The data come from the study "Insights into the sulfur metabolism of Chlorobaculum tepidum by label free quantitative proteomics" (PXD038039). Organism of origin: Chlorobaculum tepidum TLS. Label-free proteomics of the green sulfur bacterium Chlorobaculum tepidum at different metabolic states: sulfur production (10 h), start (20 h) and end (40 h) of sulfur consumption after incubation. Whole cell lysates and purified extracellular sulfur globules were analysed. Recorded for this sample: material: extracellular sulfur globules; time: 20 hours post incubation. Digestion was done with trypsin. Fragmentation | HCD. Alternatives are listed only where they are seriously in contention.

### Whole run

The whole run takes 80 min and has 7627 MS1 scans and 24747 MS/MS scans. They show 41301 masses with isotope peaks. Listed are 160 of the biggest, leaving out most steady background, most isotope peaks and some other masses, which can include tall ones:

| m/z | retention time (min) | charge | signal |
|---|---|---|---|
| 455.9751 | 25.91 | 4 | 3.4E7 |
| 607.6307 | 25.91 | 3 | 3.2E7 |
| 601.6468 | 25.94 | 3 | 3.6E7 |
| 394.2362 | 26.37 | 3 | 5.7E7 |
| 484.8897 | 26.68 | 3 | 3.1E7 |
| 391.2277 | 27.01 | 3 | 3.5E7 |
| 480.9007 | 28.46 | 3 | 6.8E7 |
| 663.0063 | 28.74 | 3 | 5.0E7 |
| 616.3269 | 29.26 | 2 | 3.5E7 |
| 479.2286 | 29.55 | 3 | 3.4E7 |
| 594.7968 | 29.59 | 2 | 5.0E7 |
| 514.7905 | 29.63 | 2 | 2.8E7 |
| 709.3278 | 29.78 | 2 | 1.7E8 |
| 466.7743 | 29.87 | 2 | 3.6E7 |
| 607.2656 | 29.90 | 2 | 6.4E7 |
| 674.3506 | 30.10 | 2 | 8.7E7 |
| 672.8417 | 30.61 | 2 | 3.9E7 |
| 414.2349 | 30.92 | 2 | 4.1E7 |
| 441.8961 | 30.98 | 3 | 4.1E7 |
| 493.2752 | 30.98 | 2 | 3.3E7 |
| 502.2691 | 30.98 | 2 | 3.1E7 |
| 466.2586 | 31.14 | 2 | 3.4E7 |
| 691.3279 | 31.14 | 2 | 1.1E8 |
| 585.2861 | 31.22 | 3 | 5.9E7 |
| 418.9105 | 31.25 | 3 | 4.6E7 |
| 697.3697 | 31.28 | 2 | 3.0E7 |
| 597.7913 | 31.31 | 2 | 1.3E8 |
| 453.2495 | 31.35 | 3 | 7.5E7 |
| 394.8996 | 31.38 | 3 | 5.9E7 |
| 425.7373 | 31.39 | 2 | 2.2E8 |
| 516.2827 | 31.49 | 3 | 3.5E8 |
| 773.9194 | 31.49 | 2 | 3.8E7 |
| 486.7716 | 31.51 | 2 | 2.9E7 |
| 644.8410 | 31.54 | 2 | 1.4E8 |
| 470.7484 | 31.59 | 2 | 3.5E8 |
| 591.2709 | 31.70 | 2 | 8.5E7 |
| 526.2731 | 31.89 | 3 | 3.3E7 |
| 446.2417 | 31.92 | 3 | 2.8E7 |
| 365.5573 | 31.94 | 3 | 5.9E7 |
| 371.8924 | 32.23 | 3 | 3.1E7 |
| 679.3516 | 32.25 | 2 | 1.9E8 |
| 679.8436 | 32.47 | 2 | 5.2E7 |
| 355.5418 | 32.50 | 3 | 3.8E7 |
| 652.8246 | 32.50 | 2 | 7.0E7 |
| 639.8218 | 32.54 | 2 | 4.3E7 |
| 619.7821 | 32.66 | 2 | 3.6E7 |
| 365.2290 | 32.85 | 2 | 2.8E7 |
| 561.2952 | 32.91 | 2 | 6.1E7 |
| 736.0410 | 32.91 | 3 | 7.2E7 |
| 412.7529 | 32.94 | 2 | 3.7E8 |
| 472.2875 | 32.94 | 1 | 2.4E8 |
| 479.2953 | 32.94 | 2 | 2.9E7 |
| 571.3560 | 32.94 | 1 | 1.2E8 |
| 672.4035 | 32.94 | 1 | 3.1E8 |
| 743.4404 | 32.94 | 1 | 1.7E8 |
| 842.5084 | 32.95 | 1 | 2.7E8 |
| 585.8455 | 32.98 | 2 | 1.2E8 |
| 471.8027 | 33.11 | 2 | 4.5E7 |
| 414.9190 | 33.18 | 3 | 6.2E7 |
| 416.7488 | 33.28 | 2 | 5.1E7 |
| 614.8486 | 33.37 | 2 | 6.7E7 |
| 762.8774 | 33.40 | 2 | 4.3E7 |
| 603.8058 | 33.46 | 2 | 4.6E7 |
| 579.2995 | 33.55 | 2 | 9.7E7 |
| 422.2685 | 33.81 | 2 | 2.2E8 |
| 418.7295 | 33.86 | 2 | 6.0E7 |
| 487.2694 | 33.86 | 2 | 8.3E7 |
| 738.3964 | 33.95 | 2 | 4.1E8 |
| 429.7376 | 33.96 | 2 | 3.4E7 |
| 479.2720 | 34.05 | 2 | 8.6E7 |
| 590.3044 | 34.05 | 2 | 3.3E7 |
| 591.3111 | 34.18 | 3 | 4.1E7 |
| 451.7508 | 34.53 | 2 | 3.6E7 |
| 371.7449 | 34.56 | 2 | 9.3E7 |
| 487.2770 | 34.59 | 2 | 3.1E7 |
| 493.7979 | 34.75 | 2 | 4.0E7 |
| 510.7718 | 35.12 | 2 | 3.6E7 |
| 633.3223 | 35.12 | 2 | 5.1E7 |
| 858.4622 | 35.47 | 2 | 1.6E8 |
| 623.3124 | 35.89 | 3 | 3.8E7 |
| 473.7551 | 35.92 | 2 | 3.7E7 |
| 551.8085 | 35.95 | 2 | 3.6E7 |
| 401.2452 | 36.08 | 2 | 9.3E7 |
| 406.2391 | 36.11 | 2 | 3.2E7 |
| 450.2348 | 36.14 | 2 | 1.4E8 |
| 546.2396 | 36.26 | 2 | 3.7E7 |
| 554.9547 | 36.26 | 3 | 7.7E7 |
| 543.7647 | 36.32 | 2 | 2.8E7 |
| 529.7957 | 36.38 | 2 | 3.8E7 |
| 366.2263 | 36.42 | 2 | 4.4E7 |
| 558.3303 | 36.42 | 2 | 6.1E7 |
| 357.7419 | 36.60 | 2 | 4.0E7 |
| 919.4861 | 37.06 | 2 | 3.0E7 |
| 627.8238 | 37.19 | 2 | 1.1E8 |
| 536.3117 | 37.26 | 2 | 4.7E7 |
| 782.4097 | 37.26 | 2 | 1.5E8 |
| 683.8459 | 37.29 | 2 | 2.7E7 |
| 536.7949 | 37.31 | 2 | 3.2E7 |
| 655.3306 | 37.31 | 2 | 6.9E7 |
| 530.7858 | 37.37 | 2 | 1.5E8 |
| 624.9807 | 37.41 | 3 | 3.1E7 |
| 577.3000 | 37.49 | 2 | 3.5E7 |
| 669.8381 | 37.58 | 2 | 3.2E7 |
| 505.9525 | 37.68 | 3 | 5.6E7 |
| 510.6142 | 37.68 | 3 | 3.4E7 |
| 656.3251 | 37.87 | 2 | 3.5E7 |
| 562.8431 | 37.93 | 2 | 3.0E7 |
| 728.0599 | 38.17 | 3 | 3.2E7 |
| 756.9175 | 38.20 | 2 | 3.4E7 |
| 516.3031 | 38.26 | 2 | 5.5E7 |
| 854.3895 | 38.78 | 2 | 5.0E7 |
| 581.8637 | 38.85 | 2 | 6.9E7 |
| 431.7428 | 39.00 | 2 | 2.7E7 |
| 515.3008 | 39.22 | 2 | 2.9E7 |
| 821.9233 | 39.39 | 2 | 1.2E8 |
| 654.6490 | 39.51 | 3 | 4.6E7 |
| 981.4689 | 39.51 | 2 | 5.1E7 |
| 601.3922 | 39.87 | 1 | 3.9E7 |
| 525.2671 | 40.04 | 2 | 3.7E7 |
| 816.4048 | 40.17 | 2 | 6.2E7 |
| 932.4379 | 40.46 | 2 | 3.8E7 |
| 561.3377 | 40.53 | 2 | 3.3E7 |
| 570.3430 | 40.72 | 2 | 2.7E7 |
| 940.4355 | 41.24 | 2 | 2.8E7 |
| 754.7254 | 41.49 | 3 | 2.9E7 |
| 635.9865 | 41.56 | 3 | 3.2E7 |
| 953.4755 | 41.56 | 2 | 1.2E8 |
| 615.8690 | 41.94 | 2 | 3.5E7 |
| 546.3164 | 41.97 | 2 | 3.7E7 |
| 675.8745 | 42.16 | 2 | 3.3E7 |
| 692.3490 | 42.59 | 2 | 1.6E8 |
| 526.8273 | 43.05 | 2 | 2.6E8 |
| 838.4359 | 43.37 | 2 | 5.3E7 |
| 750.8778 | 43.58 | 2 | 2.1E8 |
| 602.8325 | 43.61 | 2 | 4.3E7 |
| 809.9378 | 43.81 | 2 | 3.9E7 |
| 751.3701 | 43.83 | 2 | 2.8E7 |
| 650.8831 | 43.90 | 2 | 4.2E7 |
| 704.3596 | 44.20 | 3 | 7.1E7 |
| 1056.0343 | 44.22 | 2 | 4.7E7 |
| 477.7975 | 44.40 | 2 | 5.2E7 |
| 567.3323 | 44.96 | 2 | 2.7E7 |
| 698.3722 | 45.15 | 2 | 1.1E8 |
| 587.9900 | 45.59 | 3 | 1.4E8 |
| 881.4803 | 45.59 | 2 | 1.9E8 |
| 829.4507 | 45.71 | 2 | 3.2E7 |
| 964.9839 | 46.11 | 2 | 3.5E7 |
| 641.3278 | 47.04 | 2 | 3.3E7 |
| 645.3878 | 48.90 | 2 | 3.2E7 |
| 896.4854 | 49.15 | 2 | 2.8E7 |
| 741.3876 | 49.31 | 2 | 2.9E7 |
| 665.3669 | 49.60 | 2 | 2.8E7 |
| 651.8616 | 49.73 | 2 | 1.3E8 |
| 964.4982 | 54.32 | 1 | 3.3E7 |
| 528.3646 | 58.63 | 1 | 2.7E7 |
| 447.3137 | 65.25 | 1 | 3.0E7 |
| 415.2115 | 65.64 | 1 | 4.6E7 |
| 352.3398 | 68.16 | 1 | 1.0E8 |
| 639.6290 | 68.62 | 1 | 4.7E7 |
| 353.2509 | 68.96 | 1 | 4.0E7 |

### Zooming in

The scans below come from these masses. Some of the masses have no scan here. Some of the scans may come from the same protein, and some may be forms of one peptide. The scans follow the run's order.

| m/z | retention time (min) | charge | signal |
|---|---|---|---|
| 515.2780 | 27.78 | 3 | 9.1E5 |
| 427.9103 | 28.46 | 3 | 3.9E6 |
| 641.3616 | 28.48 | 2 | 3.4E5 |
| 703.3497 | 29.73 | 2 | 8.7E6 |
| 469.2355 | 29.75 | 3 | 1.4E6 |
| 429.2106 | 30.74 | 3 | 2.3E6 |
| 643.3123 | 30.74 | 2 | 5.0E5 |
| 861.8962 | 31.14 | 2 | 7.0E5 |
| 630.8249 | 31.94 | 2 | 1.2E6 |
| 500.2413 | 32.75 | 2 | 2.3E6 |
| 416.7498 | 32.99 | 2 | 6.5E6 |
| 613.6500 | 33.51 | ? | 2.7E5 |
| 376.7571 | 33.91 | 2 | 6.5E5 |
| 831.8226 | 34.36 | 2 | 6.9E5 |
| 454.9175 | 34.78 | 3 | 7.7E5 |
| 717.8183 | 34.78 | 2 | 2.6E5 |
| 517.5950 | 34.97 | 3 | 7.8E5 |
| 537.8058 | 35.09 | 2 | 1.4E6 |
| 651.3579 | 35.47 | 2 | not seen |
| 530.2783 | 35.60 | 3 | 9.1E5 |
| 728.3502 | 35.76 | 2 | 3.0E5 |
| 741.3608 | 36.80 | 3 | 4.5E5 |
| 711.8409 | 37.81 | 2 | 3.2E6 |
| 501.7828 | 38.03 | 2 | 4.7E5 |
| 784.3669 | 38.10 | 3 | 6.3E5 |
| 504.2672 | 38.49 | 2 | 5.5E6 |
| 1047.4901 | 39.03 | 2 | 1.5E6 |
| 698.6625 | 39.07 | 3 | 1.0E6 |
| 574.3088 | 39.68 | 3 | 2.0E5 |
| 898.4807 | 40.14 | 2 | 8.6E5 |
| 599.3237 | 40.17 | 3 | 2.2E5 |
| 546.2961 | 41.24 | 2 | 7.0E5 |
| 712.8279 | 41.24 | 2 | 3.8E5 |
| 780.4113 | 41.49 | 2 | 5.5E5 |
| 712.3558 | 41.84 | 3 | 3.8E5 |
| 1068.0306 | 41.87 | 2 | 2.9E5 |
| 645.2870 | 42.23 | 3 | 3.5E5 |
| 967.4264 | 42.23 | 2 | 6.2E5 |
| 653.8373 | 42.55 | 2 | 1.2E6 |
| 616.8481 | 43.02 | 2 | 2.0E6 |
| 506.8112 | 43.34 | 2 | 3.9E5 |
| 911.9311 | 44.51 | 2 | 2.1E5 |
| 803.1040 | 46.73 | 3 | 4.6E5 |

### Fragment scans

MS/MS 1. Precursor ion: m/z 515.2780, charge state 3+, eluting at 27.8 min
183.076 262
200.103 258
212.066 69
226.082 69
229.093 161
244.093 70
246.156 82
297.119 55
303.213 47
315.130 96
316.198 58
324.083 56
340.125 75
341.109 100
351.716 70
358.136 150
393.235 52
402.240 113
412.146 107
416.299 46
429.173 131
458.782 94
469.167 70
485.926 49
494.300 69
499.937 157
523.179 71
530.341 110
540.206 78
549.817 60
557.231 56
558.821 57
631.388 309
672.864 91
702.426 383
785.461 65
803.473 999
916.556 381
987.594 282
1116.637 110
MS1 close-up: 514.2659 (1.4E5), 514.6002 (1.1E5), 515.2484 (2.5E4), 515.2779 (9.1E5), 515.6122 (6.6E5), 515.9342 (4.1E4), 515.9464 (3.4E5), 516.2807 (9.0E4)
Peptide matches:
#1 AQNNEAITATNLKR (prob. 99%)
Source protein: Outer membrane efflux protein, putative (CT0758, Q8KED1)
Fragment assignments: 803.473 y7, 702.426 y6, 916.556 y8, 631.388 y5, 987.594 y9, 183.076 b2-17, 200.103 b2, 229.093 int. NN, 358.136 int. NNE, 429.173 int. NNEA, 402.240 y7^2, 1116.637 y10, 530.341 y4, 315.130 int. NEA, 458.782 y8^2, 672.864 y12^2, 540.206 b5-17, 340.125 int. NNE-18, 244.093 int. NE, 351.716 y6^2, 494.300 y9^2, 226.082 int. NE-18, 785.461 y7-18, 549.817 y10-18^2, 316.198 y5^2, 558.821 y10^2, 557.231 b5, 297.119 b3-17, 393.235 y7-18^2, 303.213 y2, 416.299 y3

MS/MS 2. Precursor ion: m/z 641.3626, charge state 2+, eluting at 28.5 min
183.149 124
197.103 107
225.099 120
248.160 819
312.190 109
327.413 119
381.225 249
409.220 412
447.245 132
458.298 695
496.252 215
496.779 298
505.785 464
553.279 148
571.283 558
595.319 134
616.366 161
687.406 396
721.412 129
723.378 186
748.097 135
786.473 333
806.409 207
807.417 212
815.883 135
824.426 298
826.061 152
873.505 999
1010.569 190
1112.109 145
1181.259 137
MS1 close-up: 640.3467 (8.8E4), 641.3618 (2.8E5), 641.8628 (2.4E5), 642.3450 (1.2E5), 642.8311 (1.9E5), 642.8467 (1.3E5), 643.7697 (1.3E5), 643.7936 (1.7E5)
Peptide matches:
#1 ATVHSVAGTPITK (prob. 99%)
Source protein: 3-isopropylmalate dehydratase, large subunit, putative (CT0614, Q8KER8)
Fragment assignments: 873.505 y9, 248.160 y2, 458.298 y4, 505.785 y10^2, 409.220 b4, 687.406 y7, 786.473 y8, 496.779 y10-18^2, 824.426 b9, 381.225 a4, 496.252 b5, 807.417 b9-18 isotope, 806.409 b9-18, 1010.569 y10, 723.378 b8, 616.366 y6, 595.319 b6, 225.099 int. HS, 312.190 int. TPI, 197.103 int. HS-28

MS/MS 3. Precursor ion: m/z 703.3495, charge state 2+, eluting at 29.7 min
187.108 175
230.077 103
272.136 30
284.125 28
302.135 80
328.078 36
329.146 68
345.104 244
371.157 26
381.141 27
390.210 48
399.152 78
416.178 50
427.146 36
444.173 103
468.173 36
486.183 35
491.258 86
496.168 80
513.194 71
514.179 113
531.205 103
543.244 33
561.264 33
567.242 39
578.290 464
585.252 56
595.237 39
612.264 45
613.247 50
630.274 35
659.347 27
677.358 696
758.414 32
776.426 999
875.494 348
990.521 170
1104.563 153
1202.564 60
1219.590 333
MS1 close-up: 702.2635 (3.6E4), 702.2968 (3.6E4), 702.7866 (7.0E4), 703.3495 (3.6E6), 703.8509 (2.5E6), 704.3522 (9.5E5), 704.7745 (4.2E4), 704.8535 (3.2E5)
Peptide matches:
#1 SVDNDVVVSTTNR (prob. 99%)
Source protein: 3-isopropylmalate dehydratase, large subunit, putative (CT0614, Q8KER8)
Fragment assignments: 776.426 y7, 677.358 y6, 578.290 y5, 875.494 y8, 1219.590 y11, 345.104 int. DND, 187.108 b2, 990.521 y9, 1104.563 y10, 514.179 b5-17, 230.077 int. DN, 531.205 b5, 444.173 int. VDND, 491.258 y4, 302.135 b3, 399.152 b4-17, 513.194 b5-18, 329.146 int. VDN, 1202.564 y11-17, 613.247 b6-17, 416.178 b4, 390.210 y3, 612.264 b6-18, 630.274 b6, 561.264 y5-17, 758.414 y7-18, 272.136 y2-17, 284.125 b3-18, 659.347 y6-18

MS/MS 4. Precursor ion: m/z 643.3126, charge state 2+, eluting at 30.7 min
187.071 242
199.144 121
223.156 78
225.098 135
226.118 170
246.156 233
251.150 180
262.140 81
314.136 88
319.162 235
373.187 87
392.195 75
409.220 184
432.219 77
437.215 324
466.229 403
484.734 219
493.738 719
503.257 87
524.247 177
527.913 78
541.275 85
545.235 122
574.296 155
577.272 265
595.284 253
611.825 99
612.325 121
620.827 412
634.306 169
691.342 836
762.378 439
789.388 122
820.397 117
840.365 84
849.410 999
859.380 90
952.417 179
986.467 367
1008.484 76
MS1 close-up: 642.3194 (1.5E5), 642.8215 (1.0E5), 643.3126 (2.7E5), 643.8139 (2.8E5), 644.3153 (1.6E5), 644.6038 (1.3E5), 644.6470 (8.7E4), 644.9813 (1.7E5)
Peptide matches:
#1 DALHSAPQFGDK (prob. 99%)
Source protein: Delta-aminolevulinic acid dehydratase (hemB, Q8KCJ0)
Fragment assignments: 849.410 y8, 691.342 y6, 493.738 y9^2, 762.378 y7, 466.229 y4, 986.467 y9, 437.215 b4, 577.272 b6-18, 595.284 b6, 187.071 b2, 319.162 y3, 484.734 y9-18^2, 409.220 a4, 251.150 int. LH, 524.247 b5, 226.118 int. PQ, 634.306 p-18^2, 225.098 int. HS, 545.235 int. PQFGD, 820.397 b8, 373.187 int. PQF, 541.275 y10-18^2, 262.140 y2, 223.156 int. LH-28

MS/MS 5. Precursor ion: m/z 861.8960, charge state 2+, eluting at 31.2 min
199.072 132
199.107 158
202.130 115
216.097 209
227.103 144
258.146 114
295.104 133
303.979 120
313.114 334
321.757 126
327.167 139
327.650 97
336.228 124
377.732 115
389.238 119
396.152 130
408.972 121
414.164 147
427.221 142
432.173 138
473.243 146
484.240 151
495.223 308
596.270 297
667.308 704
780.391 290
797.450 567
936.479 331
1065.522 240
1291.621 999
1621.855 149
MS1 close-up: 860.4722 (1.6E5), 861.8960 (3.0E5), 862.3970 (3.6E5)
Peptide matches:
#1 ESNTPEEGVIATGM[+31.9898]GAK (prob. 40%)
Source protein: NADH-quinone oxidoreductase subunit N (ndhB, Q8KEB3), if the peptide is right
Fragment assignments: 1291.621 y13, 667.308 y7, 313.114 b3-18, 936.479 y10, 495.223 y5, 596.270 y6, 780.391 y8, 1065.522 y11, 216.097 int. NT, 199.107 int. TP, 414.164 b4-18, 227.103 int. PE, 432.173 b4, 199.072 b2-18, 258.146 y3-17

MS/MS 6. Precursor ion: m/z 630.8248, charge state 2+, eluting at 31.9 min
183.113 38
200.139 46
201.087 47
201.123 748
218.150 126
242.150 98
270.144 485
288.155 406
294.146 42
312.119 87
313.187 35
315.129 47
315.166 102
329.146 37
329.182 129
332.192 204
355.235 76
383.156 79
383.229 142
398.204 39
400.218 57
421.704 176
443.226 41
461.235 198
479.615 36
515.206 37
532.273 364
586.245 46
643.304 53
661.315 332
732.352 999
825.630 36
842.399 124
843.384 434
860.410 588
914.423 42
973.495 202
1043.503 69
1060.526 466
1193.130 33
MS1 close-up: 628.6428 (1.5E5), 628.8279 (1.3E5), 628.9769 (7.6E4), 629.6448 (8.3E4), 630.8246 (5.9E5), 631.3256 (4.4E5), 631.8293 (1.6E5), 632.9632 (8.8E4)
Peptide matches:
#1 SLSLQAEAENAK (prob. 99%)
Source protein: Outer membrane efflux protein, putative (CT0758, Q8KED1)
Fragment assignments: 732.352 y7, 201.123 b2, 860.410 y8, 270.144 b3-18, 1060.526 y10, 843.384 y8-17, 288.155 b3, 532.273 y5, 661.315 y6, 332.192 y3, 973.495 y9, 461.235 y4, 421.704 y8-18^2, 383.229 b4-18, 329.182 int. SLQ, 218.150 y2, 842.399 y8-18, 315.166 y3-17, 242.150 int. LQ, 1043.503 b10, 400.218 int. SLQA, 643.304 y6-18, 201.087 int. AE, 315.129 int. AEN, 200.139 y2-18, 443.226 y4-18, 183.113 b2-18, 329.146 int. QAE, 313.187 int. LQA

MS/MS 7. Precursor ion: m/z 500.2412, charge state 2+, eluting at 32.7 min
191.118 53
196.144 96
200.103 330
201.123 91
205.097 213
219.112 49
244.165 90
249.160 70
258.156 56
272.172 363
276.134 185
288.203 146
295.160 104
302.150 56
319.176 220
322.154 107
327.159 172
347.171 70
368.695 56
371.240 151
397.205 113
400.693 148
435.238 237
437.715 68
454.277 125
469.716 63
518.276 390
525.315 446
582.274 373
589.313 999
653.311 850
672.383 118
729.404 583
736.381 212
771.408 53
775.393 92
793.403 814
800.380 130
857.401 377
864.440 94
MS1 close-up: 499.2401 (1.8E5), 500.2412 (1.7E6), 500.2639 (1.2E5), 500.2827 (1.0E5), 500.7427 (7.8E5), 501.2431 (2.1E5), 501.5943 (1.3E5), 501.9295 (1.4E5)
Peptide matches:
#1 AAGFAM[+15.9949]LM[+15.9949]R (prob. 99%)
Source protein: NADH-quinone oxidoreductase subunit N (ndhB, Q8KEB3)
Fragment assignments: 589.313 y5-64, 653.311 y5, 793.403 y7-64, 518.276 y4-64, 857.401 y7, 582.274 y4, 200.103 b3, 435.238 y3, 319.176 a4, 736.381 y6-64, 276.134 int. AGF, 327.159 y5^2, 371.240 y3-64, 400.693 y6^2, 800.380 y6, 322.154 y2, 295.160 y5-64^2, 864.440 y8-64, 347.171 b4, 258.156 y2-64, 368.695 y6-64^2

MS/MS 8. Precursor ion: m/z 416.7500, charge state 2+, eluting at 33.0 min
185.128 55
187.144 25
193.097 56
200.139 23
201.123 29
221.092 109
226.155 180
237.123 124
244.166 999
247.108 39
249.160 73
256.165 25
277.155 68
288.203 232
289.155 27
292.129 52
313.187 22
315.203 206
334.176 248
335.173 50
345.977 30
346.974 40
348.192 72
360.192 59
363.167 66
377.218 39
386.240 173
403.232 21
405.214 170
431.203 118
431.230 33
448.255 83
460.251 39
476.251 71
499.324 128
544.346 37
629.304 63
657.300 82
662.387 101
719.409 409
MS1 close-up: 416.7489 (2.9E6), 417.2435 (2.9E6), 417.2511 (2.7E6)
Peptide matches:
#1 IGYLAAPK (prob. 99%)
Source protein: Aspartate/prephenate aminotransferase (CT0966, Q8KDS8)
Fragment assignments: 244.166 y2, 719.409 y7, 334.176 b3, 315.203 y3, 226.155 y2-18, 386.240 y4, 405.214 int. GYLA, 499.324 y5, 221.092 int. GY, 662.387 y6, 249.160 int. YL-28, 348.192 int. YLA, 277.155 int. YL, 193.097 int. GY-28, 185.128 int. LA, 256.165 int. LAA

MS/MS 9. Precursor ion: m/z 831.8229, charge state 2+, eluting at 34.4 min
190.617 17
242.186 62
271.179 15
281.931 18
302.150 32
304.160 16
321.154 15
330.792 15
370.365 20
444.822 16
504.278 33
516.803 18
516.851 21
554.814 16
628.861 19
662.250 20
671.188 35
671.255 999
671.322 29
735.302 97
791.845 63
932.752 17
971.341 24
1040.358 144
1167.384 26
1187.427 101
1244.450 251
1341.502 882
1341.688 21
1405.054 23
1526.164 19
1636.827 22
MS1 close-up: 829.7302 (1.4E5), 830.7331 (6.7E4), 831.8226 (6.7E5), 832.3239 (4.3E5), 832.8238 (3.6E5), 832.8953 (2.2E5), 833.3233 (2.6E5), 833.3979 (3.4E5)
Peptide matches: unknown

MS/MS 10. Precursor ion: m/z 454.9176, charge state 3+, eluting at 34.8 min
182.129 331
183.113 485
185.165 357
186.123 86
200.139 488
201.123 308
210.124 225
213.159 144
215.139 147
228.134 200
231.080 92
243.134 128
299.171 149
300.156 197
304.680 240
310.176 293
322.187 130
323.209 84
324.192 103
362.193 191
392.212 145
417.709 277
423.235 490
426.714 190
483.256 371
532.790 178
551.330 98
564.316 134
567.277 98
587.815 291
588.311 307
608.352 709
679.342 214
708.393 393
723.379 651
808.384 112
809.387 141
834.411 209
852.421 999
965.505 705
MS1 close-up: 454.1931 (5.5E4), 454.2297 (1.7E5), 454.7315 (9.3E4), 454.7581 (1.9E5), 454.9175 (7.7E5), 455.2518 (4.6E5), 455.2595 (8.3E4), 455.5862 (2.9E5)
Peptide matches:
#1 GIQVIEDGKTFR (prob. 99%)
Source protein: Carbohydrate kinase, PfkB family (CT0976, Q8KDR9)
Fragment assignments: 852.421 y7, 608.352 y5, 965.505 y8, 723.379 y6, 423.235 y3, 200.139 int. QV-28, 483.256 y8^2, 185.165 int. VI-28, 588.311 y10-17^2, 587.815 y10-18^2, 417.709 y7-18^2, 304.680 y5^2, 834.411 y7-18, 228.134 int. QV, 362.193 y6^2, 426.714 y7^2, 532.790 y9^2, 299.171 b3, 215.139 int. IE-28, 213.159 int. VI, 322.187 y2, 243.134 int. IE, 551.330 y4, 186.123 int. GK

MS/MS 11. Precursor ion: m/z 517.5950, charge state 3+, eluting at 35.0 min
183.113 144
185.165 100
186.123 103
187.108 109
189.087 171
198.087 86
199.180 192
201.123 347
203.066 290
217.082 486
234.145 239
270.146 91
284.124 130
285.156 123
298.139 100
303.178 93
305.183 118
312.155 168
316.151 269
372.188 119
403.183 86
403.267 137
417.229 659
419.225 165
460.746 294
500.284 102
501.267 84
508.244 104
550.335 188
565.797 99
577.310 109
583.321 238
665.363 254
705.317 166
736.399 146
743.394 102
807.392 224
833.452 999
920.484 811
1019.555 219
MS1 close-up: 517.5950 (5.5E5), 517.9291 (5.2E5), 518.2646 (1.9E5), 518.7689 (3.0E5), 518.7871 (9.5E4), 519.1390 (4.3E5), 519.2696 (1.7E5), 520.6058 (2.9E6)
Peptide matches:
#1 SDLSEVSPADFAGKK (prob. 99%)
Source protein: Thiol peroxidase (tpx, Q8KED5)
Fragment assignments: 833.452 y8, 920.484 y9, 417.229 y8^2, 217.082 int. SE, 201.123 int. LS, 460.746 y9^2, 203.066 b2, 316.151 b3, 665.363 y6, 1019.555 y10, 550.335 y5, 189.087 int. SE-28, 736.399 y7, 183.113 int. LS-18, 403.267 y4, 284.124 int. PAD, 187.108 int. VS, 186.123 int. GK, 298.139 b3-18, 565.797 y11-18^2, 403.183 b4

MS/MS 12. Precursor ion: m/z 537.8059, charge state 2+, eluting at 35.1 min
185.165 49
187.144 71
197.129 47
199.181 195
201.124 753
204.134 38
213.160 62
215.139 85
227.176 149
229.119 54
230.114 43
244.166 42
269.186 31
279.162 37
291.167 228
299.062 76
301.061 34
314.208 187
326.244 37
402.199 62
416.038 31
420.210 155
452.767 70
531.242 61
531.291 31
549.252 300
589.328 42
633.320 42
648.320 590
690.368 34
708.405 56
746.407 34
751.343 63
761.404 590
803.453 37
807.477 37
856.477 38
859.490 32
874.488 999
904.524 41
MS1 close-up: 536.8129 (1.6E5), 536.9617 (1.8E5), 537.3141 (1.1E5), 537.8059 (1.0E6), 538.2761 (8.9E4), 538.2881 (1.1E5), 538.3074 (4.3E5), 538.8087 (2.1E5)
Peptide matches:
#1 TVLLVEESGK (prob. 99%)
Source protein: Dihydrolipoamide dehydrogenase (lpd-2, Q8KB36)
Fragment assignments: 874.488 y8, 201.124 b2, 761.404 y7, 648.320 y6, 549.252 y5, 291.167 y3, 199.181 int. LL-28, 314.208 b3, 420.210 y4, 227.176 int. LL, 213.160 int. VL, 402.199 y4-18, 531.242 y5-18, 229.119 int. VE, 185.165 int. VL-28, 204.134 y2, 856.477 y8-18, 326.244 int. VLL

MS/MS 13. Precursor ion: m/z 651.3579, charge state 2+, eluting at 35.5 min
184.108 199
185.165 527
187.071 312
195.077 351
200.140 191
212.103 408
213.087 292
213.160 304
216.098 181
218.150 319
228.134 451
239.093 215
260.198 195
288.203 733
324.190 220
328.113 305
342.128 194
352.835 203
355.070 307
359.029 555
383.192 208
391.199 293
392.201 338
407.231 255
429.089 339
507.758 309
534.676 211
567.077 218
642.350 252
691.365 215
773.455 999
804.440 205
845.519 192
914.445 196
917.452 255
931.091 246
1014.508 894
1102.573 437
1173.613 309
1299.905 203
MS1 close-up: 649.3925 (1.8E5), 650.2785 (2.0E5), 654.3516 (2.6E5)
Peptide matches:
#1 KATEQLIDDIR (prob. 85%)
Source protein: Ribosomal protein uS12 methylthiotransferase RimO (rimO, Q8KCL7)
Fragment assignments: 1014.508 b9, 288.203 y2, 1102.573 y9, 1173.613 y10, 507.758 b9^2, 642.350 p-18^2, 200.140 b2

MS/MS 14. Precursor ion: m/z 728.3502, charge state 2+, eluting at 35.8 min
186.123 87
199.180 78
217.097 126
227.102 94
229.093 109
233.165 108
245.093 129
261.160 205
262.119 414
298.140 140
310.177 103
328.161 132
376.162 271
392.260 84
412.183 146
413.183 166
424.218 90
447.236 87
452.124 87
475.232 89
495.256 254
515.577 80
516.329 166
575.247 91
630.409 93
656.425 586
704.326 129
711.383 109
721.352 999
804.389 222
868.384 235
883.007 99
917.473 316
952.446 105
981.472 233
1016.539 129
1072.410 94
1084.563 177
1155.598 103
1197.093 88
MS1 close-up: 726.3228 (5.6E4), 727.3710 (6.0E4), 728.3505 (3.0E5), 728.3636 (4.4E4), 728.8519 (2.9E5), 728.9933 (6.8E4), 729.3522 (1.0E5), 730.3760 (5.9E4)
Peptide matches:
#1 FNNVLM[+15.9949]PEANYK (prob. 99%)
Source protein: Membrane protein, putative (CT0740, Q8KEE9)
Fragment assignments: 721.352 y6, 262.119 b2, 917.473 y8-64, 376.162 b3, 495.256 y4, 868.384 y7, 981.472 y8, 804.389 y7-64, 412.183 int. PEAN, 298.140 int. PEA, 328.161 int. NNV, 245.093 b2-17, 1016.539 y9-64, 704.326 y6-17, 229.093 int. NN, 310.177 y2, 227.102 int. PE, 575.247 int. PEANY, 424.218 y3, 475.232 b4, 447.236 a4

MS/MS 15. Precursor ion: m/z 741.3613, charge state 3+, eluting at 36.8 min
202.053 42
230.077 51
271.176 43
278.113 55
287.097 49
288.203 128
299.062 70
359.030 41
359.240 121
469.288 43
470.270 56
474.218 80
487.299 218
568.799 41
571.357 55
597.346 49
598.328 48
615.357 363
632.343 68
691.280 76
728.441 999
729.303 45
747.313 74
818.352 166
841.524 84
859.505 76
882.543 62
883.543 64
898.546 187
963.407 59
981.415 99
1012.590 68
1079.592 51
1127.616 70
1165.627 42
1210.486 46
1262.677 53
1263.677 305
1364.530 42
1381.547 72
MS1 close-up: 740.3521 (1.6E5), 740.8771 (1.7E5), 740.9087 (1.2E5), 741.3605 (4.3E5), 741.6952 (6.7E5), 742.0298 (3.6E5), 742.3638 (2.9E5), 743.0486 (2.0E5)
Peptide matches:
#1 KTEDGSEAYNDNGILQQAIR (prob. 99%)
Source protein: Delta-aminolevulinic acid dehydratase (hemB, Q8KCJ0)
Fragment assignments: 728.441 y6, 615.357 y5, 487.299 y4, 898.546 y8, 818.352 b8, 288.203 y2, 359.240 y3, 981.415 b9, 841.524 y7, 474.218 b4, 691.280 b13^2, 747.313 b7, 1381.547 b13, 1127.616 y10, 1012.590 y9, 963.407 b9-18, 470.270 y4-17, 278.113 int. YN, 230.077 int. ND, 287.097 int. DNG, 598.328 y5-17, 1210.486 b11, 729.303 b7-18, 469.288 y4-18, 271.176 y2-17, 1364.530 b13-17

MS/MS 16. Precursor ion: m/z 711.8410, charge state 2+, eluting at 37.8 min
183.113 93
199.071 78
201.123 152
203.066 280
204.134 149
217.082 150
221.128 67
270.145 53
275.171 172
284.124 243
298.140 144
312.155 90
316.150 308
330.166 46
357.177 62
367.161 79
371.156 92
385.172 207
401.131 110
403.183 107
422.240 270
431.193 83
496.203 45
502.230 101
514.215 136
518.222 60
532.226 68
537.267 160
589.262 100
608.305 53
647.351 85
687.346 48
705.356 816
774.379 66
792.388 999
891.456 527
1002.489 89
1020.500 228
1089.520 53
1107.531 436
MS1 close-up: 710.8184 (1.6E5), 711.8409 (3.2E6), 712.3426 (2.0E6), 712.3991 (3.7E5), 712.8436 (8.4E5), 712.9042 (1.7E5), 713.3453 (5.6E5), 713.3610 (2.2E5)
Relative to scan 11, this peptide measures about 128.10 Da lighter. The peaks in common include that scan's b2, b3 and b4. Moved by the same mass: that scan's y4 to 275.171 (y3 here), y5 to 422.240 (y4 here), y6 to 537.267 (y5 here), y7 to 608.305 (y6 here), y8 to 705.356 (y7 here).
Peptide matches:
#1 SDLSEVSPADFAGK (prob. 99%)
Source protein: Thiol peroxidase (tpx, Q8KED5)
Fragment assignments: 792.388 y8, 705.356 y7, 891.456 y9, 1107.531 y11, 316.150 b3, 203.066 b2, 422.240 y4, 284.124 int. PAD, 1020.500 y10, 385.172 b4-18, 275.171 y3, 537.267 y5, 201.123 int. LS, 217.082 int. SE, 204.134 y2, 298.140 b3-18, 514.215 b5-18, 403.183 b4, 502.230 int. PADFA, 183.113 int. LS-18, 371.156 int. SPAD, 312.155 int. LSE-18, 1002.489 y10-18, 431.193 int. PADF, 199.071 int. SE-18, 532.226 b5, 774.379 y8-18, 1089.520 y11-18, 608.305 y6, 687.346 y7-18, 330.166 int. LSE

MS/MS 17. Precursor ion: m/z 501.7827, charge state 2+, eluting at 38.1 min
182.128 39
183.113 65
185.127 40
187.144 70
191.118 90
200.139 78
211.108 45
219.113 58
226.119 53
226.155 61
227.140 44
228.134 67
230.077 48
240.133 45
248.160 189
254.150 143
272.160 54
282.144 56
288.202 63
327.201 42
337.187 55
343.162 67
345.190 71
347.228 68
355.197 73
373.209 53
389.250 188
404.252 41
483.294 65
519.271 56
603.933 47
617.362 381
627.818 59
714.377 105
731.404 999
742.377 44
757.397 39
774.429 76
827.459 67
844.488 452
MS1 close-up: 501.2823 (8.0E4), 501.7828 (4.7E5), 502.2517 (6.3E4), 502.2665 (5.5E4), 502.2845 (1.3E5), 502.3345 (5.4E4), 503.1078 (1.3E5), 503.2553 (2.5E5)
Peptide matches:
#1 SALNDLTLR (prob. 99%)
Source protein: Ribosomal protein uS12 methylthiotransferase RimO (rimO, Q8KCL7)
Fragment assignments: 731.404 y6, 844.488 y7, 617.362 y5, 389.250 y3, 254.150 b3-18, 714.377 y6-17, 200.139 int. LN-28, 343.162 int. LND, 827.459 y7-17, 228.134 int. LN, 288.202 y2, 272.160 b3, 230.077 int. ND, 185.127 int. AL

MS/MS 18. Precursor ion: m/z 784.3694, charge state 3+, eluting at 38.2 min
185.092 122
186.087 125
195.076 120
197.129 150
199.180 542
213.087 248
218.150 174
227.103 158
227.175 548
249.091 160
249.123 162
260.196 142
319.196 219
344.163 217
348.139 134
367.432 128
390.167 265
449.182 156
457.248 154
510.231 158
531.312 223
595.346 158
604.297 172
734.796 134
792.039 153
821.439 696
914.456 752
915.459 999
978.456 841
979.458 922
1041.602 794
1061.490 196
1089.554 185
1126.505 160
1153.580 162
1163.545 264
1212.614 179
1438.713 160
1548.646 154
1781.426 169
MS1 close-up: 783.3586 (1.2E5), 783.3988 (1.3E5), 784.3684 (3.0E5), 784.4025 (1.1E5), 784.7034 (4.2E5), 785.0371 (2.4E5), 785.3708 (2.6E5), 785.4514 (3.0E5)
Peptide matches:
#1 VPDSM[+15.9949]KFTFEGQM[+15.9949]PEYLTAK (prob. 90%)
Source protein: 3-isopropylmalate dehydratase, large subunit, putative (CT0614, Q8KER8)
Fragment assignments: 821.439 y7, 319.196 y3, 1089.554 y10-64, 218.150 y2, 1126.505 y19^2, 595.346 y5, 197.129 b2

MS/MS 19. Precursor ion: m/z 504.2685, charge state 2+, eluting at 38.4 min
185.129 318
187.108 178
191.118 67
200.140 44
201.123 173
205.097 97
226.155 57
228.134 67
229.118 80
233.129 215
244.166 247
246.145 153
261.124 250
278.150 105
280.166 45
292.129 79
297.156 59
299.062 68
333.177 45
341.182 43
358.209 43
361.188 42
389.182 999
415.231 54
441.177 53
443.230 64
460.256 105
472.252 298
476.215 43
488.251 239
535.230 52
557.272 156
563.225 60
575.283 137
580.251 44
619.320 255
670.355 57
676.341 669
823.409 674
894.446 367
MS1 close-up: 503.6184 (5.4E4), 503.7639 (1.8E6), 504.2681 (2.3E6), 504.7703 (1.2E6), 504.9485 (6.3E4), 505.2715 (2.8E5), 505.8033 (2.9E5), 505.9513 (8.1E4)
Peptide matches:
#1 IAFGFGGNPK (prob. 99%)
Source protein: Sulfide-quinone reductase (CT1087, Q8KDG3)
Fragment assignments: 823.409 y8, 676.341 y7, 894.446 y9, 185.129 b2, 472.252 y5, 619.320 y6, 244.166 y2, 205.097 int. FG, 226.155 y2-18, 415.231 y4, 358.209 y3, 341.182 y3-17

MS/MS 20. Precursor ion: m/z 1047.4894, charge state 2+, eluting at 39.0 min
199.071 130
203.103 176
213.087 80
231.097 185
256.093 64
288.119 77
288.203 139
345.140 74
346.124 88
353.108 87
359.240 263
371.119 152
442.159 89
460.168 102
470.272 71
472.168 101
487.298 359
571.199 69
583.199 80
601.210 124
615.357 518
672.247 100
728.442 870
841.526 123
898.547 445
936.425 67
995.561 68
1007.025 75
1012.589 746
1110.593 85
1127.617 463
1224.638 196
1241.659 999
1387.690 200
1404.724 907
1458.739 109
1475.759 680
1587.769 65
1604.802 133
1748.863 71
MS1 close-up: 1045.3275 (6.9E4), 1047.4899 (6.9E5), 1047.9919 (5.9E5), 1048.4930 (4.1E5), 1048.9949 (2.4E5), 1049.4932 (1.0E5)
Relative to scan 15, the neutral mass is about 128.10 Da lighter. Shared peaks include scan 15's y3, y4, y5, y6, y7, y8, y9 and y10. Shifted by that mass: scan 15's b4 to 346.124 (b3 here).
Peptide matches:
#1 TEDGSEAYNDNGILQQAIR (prob. 99%)
Source protein: Delta-aminolevulinic acid dehydratase (hemB, Q8KCJ0)
Fragment assignments: 1241.659 y11, 1404.724 y12, 728.442 y6, 1012.589 y9, 1475.759 y13, 615.357 y5, 1127.617 y10, 898.547 y8, 487.298 y4, 359.240 y3, 1387.690 y12-17, 1224.638 y11-17, 231.097 b2, 203.103 a2, 288.203 y2, 1604.802 y14, 601.210 b6-18, 841.526 y7, 1458.739 y13-17, 472.168 b5-18, 672.247 b7-18, 346.124 b3, 1110.593 y10-17, 213.087 b2-18, 288.119 int. SEA, 345.140 int. GSEA, 470.272 y4-17, 1748.863 y16, 995.561 y9-17, 1587.769 y14-17

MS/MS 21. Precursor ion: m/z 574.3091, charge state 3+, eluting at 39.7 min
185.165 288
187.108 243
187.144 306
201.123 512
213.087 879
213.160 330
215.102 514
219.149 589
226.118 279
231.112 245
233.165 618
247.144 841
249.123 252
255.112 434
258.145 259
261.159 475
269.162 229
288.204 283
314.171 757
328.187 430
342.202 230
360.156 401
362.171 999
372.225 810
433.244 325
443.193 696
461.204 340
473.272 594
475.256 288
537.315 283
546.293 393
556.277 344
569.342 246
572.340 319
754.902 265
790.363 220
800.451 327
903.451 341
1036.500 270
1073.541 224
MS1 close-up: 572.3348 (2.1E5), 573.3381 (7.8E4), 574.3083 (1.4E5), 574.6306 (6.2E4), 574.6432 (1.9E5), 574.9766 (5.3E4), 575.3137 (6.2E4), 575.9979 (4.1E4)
Peptide matches:
#1 ASSDKAFTLDIVTPQK (prob. 90%)
Source protein: ATP synthase epsilon chain (atpC, Q8KAC8)
Fragment assignments: 372.225 y3, 473.272 y4, 903.451 b9-18, 800.451 y7, 572.340 y5, 1036.500 b10, 258.145 y2-17

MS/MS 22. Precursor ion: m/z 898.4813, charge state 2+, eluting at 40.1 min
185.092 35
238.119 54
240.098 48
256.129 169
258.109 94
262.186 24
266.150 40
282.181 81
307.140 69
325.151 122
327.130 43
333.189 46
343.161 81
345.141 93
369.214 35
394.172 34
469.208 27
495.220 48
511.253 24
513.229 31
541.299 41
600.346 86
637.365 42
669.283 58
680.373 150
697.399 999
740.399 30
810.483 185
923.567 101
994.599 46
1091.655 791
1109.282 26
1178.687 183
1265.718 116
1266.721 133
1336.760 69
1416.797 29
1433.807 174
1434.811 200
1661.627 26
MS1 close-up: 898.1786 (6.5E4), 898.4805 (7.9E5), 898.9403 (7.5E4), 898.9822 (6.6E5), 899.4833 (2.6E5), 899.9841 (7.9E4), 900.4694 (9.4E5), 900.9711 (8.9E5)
Peptide matches:
#1 SSTSPASSPALLPPAVTGR (prob. 99%)
Source protein: Membrane protein, putative (CT0740, Q8KEE9)
Fragment assignments: 697.399 y7, 1091.655 y11, 1434.811 y15 isotope, 810.483 y8, 1178.687 y12, 1433.807 y15, 256.129 int. SPA, 680.373 y7-17, 1266.721 y13 isotope, 1265.718 y13, 923.567 y9, 258.109 b3-18, 345.141 b4-18, 600.346 y6, 282.181 int. PAL, 343.161 int. SPAS, 1336.760 y14, 238.119 int. SPA-18, 333.189 y3, 994.599 y10, 266.150 int. PPA, 369.214 int. SPAL, 185.092 int. SP, 513.229 b6-18, 511.253 int. PASSPA

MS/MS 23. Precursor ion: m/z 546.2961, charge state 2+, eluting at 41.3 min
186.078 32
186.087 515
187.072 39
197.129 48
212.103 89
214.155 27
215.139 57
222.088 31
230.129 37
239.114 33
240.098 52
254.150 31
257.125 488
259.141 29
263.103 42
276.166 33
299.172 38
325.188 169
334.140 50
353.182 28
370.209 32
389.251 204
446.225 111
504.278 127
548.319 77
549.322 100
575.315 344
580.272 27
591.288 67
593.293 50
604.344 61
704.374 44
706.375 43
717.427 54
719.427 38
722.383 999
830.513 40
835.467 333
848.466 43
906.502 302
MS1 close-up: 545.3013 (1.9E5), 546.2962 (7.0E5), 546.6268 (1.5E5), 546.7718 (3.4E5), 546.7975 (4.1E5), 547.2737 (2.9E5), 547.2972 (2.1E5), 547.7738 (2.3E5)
Peptide matches:
#1 ANALFADITR (prob. 99%)
Source protein: Membrane protein, putative (CT0740, Q8KEE9)
Fragment assignments: 722.383 y6, 186.087 b2, 257.125 b3, 575.315 y5, 835.467 y7, 906.502 y8, 389.251 y3, 504.278 y4, 215.139 int. IT, 240.098 b3-17, 334.140 int. FAD, 197.129 int. IT-18, 704.374 y6-18, 187.072 int. AD, 299.172 int. NAL, 276.166 y2, 239.114 b3-18, 370.209 b4, 259.141 y2-17, 353.182 b4-17

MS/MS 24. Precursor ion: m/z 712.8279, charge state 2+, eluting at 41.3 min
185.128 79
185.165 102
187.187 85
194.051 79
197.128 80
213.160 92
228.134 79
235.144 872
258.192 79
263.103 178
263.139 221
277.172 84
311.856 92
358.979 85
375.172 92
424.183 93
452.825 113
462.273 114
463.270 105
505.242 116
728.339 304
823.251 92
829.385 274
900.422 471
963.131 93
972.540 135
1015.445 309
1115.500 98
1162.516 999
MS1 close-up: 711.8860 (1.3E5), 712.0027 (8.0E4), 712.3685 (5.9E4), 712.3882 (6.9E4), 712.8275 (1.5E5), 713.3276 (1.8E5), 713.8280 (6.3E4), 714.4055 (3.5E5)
Peptide matches:
#1 YVFDATGYGFER (prob. 90%)
Source protein: Membrane protein, putative (CT0740, Q8KEE9)
Fragment assignments: 1162.516 y10, 235.144 a2, 900.422 y8, 1015.445 y9, 728.339 y6, 829.385 y7, 263.139 b2, 263.103 int. FD

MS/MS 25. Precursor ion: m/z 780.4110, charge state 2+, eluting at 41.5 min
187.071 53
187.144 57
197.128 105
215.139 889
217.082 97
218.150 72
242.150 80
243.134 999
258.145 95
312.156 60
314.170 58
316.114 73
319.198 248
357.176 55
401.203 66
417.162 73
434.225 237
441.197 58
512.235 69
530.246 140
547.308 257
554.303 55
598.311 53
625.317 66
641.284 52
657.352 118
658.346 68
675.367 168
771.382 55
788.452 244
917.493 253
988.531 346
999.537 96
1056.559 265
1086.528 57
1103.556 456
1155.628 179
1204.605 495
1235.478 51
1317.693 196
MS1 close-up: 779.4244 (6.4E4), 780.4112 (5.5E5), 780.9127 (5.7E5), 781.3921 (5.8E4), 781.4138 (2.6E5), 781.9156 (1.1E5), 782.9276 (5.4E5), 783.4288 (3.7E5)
Peptide matches:
#1 LELTDAELQLDTAK (prob. 99%)
Source protein: Outer membrane efflux protein, putative (CT0758, Q8KED1)
Fragment assignments: 243.134 b2, 215.139 a2, 1204.605 y11, 1103.556 y10, 988.531 y9, 547.308 y5, 917.493 y8, 319.198 y3, 788.452 y7, 434.225 y4, 1317.693 y12, 675.367 y6, 657.352 y6-18, 217.082 int. TD, 242.150 int. LQ, 417.162 int. TDAE, 316.114 int. DAE, 218.150 y2, 658.346 y6-17, 625.317 b6-18, 401.203 int. LTDA, 314.170 int. AEL, 1086.528 y10-17, 357.176 int. QLD, 187.071 int. DA
Probable second peptide in the scan: SGLM[+15.9949]VGGGAIFGPQPR (2+, m/z 780.40): 258.145 b3, 554.303 y5, 999.537 y10, 1056.559 y11, 1155.628 y12

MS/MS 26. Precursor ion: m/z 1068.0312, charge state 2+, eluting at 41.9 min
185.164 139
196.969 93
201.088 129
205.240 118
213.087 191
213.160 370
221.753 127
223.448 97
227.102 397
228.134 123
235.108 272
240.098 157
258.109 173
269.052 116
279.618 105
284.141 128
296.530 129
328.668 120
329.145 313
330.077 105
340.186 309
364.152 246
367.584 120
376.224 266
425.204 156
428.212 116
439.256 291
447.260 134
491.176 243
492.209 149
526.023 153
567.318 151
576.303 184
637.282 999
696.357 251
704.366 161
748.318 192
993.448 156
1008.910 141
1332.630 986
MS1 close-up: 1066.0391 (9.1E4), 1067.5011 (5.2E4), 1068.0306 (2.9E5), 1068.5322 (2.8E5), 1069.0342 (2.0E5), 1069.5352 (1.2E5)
Peptide matches:
#1 VLYAEQVPEIVQEPDYDK (prob. 99%)
Source protein: Thiol peroxidase (tpx, Q8KED5)
Fragment assignments: 637.282 y5, 1332.630 y11, 227.102 int. PE, 213.160 b2, 329.145 int. AEQ, 340.186 int. PEI, 439.256 int. VPEI, 235.108 int. YA, 376.224 b3, 696.357 int. PEIVQE, 364.152 int. YAE, 491.176 int. PDYD, 748.318 y6-18, 213.087 int. PD, 576.303 b5, 258.109 int. EQ, 704.366 b6, 240.098 int. EQ-18, 993.448 y8, 425.204 y3, 567.318 int. PEIVQ, 492.209 int. YAEQ, 185.164 a2, 447.260 b4, 201.088 int. AE, 228.134 int. QV, 428.212 int. AEQV

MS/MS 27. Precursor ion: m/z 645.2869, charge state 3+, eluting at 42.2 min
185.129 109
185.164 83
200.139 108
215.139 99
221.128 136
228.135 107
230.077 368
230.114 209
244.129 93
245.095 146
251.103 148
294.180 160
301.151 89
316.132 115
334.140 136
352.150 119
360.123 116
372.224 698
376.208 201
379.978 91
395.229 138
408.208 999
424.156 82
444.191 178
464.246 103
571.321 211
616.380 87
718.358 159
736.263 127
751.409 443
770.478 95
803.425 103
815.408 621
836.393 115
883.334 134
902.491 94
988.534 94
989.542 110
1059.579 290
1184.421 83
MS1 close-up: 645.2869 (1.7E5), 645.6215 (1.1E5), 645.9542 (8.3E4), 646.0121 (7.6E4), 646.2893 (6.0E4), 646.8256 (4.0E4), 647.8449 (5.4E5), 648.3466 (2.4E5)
Peptide matches:
#1 DNFEM[+15.9949]TFFAPM[+15.9949]AQPGAK (prob. 90%)
Source protein: Sulfide-quinone reductase (CT1087, Q8KDG3)
Fragment assignments: 408.208 y8^2, 372.224 y4, 815.408 y8, 751.409 y8-64, 230.077 b2, 571.321 y6, 376.208 y8-64^2, 444.191 int. PM[+15.9949]AQ, 718.358 y7, 245.095 int. PM[+15.9949], 883.334 b7-18, 736.263 b6-18, 360.123 b3-17, 316.132 int. APM[+15.9949], 200.139 y2-18, 424.156 int. FEM[+15.9949]

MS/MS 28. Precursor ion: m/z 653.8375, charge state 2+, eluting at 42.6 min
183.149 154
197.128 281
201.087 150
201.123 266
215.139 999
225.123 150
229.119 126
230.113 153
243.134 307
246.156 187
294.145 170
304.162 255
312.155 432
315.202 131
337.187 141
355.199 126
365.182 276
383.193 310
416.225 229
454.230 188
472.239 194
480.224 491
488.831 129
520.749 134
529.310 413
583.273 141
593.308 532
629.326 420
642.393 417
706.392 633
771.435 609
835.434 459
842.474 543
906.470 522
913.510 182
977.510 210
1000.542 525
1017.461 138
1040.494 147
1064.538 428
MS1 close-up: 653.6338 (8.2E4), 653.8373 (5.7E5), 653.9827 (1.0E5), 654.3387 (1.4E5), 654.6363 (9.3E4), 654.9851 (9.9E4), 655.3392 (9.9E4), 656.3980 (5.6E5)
Peptide matches:
#1 ELSAAELLSM[+15.9949]AR (prob. 99%)
Source protein: Membrane protein, putative (CT0740, Q8KEE9)
Fragment assignments: 215.139 a2, 706.392 y6, 771.435 y7-64, 842.474 y8-64, 593.308 y5, 1000.542 y10-64, 906.470 y8, 480.224 y4, 835.434 y7, 312.155 b3-18, 1064.538 y10, 642.393 y6-64, 529.310 y5-64, 383.193 b4-18, 243.134 b2, 201.123 int. LS, 416.225 y4-64, 977.510 y9, 472.239 b5, 454.230 b5-18, 246.156 y2, 913.510 y9-64, 230.113 int. SAA, 201.087 int. AE, 225.123 b2-18, 583.273 b6-18

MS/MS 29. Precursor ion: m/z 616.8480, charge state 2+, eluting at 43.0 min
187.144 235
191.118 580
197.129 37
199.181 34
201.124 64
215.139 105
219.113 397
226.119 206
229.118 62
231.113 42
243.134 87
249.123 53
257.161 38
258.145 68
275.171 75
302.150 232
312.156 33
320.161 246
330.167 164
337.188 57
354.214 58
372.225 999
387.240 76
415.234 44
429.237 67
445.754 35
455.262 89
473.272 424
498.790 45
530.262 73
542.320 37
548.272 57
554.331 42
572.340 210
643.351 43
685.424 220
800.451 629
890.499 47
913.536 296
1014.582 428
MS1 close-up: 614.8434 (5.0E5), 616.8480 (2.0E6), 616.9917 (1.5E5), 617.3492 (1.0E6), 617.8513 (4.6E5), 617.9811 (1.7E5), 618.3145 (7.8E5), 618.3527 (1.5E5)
Relative to scan 21, the neutral mass is about 488.22 Da lighter. Shared peaks include that scan's y3, y4, y5 and y7. Moved by the same mass: that scan's b10 to 548.272 (b5 here).
Peptide matches:
#1 AFTLDIVTPQK (prob. 99%)
Source protein: ATP synthase epsilon chain (atpC, Q8KAC8)
Fragment assignments: 372.225 y3, 800.451 y7, 191.118 a2, 1014.582 y9, 473.272 y4, 219.113 b2, 913.536 y8, 320.161 b3, 187.144 int. TL-28, 302.150 b3-18, 685.424 y6, 572.340 y5, 226.119 int. PQ, 330.167 int. TLD, 215.139 int. TL, 455.262 y4-18, 275.171 y2, 530.262 b5-18, 258.145 y2-17, 429.237 int. DIVT, 201.124 int. VT, 229.118 int. LD, 354.214 y3-18, 548.272 b5, 249.123 int. FT, 498.790 y9-18^2, 415.234 b4-18, 643.351 b6-18, 231.113 int. FT-18, 554.331 y5-18, 257.161 y2-18, 197.129 int. TL-18, 312.156 int. TLD-18

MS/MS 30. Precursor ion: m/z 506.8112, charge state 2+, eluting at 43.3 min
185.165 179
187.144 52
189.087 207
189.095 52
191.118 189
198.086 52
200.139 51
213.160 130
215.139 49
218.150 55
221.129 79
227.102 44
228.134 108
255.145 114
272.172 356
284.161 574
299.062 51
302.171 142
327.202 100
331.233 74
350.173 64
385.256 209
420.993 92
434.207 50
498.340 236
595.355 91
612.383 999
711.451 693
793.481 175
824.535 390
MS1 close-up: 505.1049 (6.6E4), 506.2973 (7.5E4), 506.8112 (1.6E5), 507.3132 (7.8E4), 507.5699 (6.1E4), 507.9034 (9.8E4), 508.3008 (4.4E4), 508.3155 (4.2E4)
Peptide matches:
#1 STLVNLIPR (prob. 99%)
Source protein: ABC transporter, ATP-binding protein (CT1501, Q8KCC2)
Fragment assignments: 612.383 y5, 711.451 y6, 284.161 b3-18, 824.535 y7, 272.172 y2, 498.340 y4, 385.256 y3, 189.087 b2, 185.165 int. LV-28, 302.171 b3, 213.160 int. LV, 255.145 y2-17, 228.134 int. NL, 327.202 int. LVN, 595.355 y5-17, 187.144 int. TL-28, 200.139 int. NL-28, 215.139 int. TL

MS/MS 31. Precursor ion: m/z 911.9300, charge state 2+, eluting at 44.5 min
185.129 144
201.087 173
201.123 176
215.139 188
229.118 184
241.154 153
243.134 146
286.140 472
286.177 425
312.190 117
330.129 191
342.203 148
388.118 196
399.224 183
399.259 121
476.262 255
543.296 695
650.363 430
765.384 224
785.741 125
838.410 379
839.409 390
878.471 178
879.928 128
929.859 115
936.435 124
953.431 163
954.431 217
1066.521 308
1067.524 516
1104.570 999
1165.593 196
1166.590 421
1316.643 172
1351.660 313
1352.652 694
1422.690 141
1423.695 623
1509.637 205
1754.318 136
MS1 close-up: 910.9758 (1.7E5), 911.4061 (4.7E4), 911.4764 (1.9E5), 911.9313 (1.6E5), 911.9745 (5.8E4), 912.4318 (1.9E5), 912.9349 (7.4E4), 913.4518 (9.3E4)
Peptide matches:
#1 ELAEEM[+15.9949]PEIDGLFGTR (prob. 90%)
Source protein: Ribosomal protein uS12 methylthiotransferase RimO (rimO, Q8KCL7)
Fragment assignments: 1104.570 y10, 286.140 int. IDG, 650.363 y6, 286.177 a3, 838.410 y15-18^2, 765.384 y7, 330.129 int. AEE, 215.139 a2, 399.224 int. IDGL, 878.471 y8, 1316.643 y12-64, 243.134 b2, 879.928 p-64^2

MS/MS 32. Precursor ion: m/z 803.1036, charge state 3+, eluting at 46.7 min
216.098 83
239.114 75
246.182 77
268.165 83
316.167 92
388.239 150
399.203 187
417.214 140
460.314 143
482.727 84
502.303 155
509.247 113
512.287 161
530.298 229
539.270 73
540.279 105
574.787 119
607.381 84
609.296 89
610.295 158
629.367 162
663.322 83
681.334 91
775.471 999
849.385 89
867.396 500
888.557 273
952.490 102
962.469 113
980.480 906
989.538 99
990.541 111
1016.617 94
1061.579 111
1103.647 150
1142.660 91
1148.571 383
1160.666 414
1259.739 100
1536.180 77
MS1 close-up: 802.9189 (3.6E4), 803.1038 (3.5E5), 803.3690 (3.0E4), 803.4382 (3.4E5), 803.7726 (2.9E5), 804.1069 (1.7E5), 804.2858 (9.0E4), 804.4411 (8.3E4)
Peptide matches:
#1 GNSIHTAGELPAVGSQLPAFTLVK (prob. 99%)
Source protein: Thiol peroxidase (tpx, Q8KED5)
Fragment assignments: 775.471 y7, 980.480 b10, 867.396 b9, 1160.666 y11, 1148.571 b12, 888.557 y8, 530.298 int. PAFTL, 629.367 int. PAFTLV, 610.295 b6, 388.239 y7^2, 1103.647 y10, 460.314 y4, 417.214 int. PAFT, 574.787 b12^2, 962.469 b10-18, 509.247 b5, 540.279 int. PAVGSQ, 952.490 a10, 1259.739 y12, 1016.617 y9, 316.167 int. PAF, 1142.660 y11-18, 681.334 b7, 849.385 b9-18, 607.381 y5, 268.165 int. PAV, 663.322 b7-18, 216.098 int. SQ, 246.182 y2, 239.114 int. HT, 539.270 b11^2

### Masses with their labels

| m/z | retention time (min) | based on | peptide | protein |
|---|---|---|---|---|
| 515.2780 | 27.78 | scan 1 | AQNNEAITATNLKR | Outer membrane efflux protein, putative (Q8KED1) |
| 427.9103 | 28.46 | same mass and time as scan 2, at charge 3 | ATVHSVAGTPITK | 3-isopropylmalate dehydratase, large subunit, putative (Q8KER8) |
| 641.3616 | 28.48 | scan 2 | ATVHSVAGTPITK | 3-isopropylmalate dehydratase, large subunit, putative (Q8KER8) |
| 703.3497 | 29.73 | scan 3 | SVDNDVVVSTTNR | 3-isopropylmalate dehydratase, large subunit, putative (Q8KER8) |
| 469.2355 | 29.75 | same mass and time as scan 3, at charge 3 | SVDNDVVVSTTNR | 3-isopropylmalate dehydratase, large subunit, putative (Q8KER8) |
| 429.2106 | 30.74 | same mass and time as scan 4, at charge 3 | DALHSAPQFGDK | hemB |
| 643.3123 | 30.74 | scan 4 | DALHSAPQFGDK | hemB |
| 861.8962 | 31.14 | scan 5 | ESNTPEEGVIATGM[+31.9898]GAK (only a guess) | ndhB, if the peptide is right |
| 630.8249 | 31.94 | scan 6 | SLSLQAEAENAK | Outer membrane efflux protein, putative (Q8KED1) |
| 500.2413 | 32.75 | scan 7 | AAGFAM[+15.9949]LM[+15.9949]R | ndhB |
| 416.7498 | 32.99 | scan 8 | IGYLAAPK | CT0966 |
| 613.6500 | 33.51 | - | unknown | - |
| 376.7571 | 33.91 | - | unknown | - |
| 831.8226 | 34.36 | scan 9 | unknown | - |
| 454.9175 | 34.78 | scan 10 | GIQVIEDGKTFR | Carbohydrate kinase, PfkB family (Q8KDR9) |
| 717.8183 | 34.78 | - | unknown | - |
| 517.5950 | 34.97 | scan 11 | SDLSEVSPADFAGKK | tpx |
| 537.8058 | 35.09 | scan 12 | TVLLVEESGK | lpd-2 |
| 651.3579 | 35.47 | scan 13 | KATEQLIDDIR | rimO |
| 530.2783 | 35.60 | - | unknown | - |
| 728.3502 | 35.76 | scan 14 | FNNVLM[+15.9949]PEANYK | Membrane protein, putative (Q8KEE9) |
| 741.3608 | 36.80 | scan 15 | KTEDGSEAYNDNGILQQAIR | hemB |
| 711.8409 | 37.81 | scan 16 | SDLSEVSPADFAGK | tpx |
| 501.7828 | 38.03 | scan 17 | SALNDLTLR | rimO |
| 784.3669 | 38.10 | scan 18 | VPDSM[+15.9949]KFTFEGQM[+15.9949]PEYLTAK | 3-isopropylmalate dehydratase, large subunit, putative (Q8KER8) |
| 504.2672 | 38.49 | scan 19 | IAFGFGGNPK | Sulfide-quinone reductase (Q8KDG3) |
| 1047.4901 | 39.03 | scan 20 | TEDGSEAYNDNGILQQAIR | hemB |
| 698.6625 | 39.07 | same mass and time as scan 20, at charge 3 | TEDGSEAYNDNGILQQAIR | hemB |
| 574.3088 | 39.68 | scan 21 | ASSDKAFTLDIVTPQK | atpC |
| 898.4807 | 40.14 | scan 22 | SSTSPASSPALLPPAVTGR | Membrane protein, putative (Q8KEE9) |
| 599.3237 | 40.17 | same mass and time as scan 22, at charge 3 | SSTSPASSPALLPPAVTGR | Membrane protein, putative (Q8KEE9) |
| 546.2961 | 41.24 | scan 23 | ANALFADITR | Membrane protein, putative (Q8KEE9) |
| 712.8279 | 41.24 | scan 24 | YVFDATGYGFER | Membrane protein, putative (Q8KEE9) |
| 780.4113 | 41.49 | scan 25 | LELTDAELQLDTAK | Outer membrane efflux protein, putative (Q8KED1) |
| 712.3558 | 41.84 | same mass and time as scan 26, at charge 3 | VLYAEQVPEIVQEPDYDK | tpx |
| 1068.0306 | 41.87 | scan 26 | VLYAEQVPEIVQEPDYDK | tpx |
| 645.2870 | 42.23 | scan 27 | DNFEM[+15.9949]TFFAPM[+15.9949]AQPGAK | Sulfide-quinone reductase (Q8KDG3) |
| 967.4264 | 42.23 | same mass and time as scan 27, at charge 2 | DNFEM[+15.9949]TFFAPM[+15.9949]AQPGAK | Sulfide-quinone reductase (Q8KDG3) |
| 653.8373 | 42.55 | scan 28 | ELSAAELLSM[+15.9949]AR | Membrane protein, putative (Q8KEE9) |
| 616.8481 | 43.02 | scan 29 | AFTLDIVTPQK | atpC |
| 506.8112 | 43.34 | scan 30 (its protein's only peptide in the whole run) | STLVNLIPR | ABC transporter, ATP-binding protein (Q8KCC2) (rests on one peptide) |
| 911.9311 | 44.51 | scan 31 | ELAEEM[+15.9949]PEIDGLFGTR | rimO |
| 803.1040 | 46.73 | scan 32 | GNSIHTAGELPAVGSQLPAFTLVK | tpx |

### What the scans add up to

- Scans 1, 6 and 25: 3 peptides of Outer membrane efflux protein, putative (CT0758, Q8KED1). These scans cover residues 242-255, 298-309 and 436-449 of its 480 residues.
- Scans 2, 3 and 18: 3 peptides of 3-isopropylmalate dehydratase, large subunit, putative (CT0614, Q8KER8). These scans cover residues 162-181, 287-299 and 382-394 of its 431 residues.
- Scans 4, 15 and 20: 3 peptides of Delta-aminolevulinic acid dehydratase (hemB, Q8KCJ0). These scans cover residues 90-109 and 211-222 of its 328 residues.
- Scans 11, 16, 26 and 32: 4 peptides of Thiol peroxidase (tpx, Q8KED5). These scans cover residues 10-48 and 145-162 of its 168 residues.
- Scans 13, 17 and 31: 3 peptides of Ribosomal protein uS12 methylthiotransferase RimO (rimO, Q8KCL7). These scans cover residues 96-111, 206-214 and 273-283 of its 434 residues.
- Scans 14, 22, 23, 24 and 28: 5 peptides of Membrane protein, putative (CT0740, Q8KEE9). These scans cover residues 127-148, 244-255, 267-278 and 309-327 of its 452 residues.
- Scans 19 and 27: 2 peptides of Sulfide-quinone reductase (CT1087, Q8KDG3). These scans cover residues 144-153 and 181-197 of its 390 residues.
- Scans 21 and 29: 2 peptides of ATP synthase epsilon chain (atpC, Q8KAC8). These scans cover residues 2-17 of its 88 residues.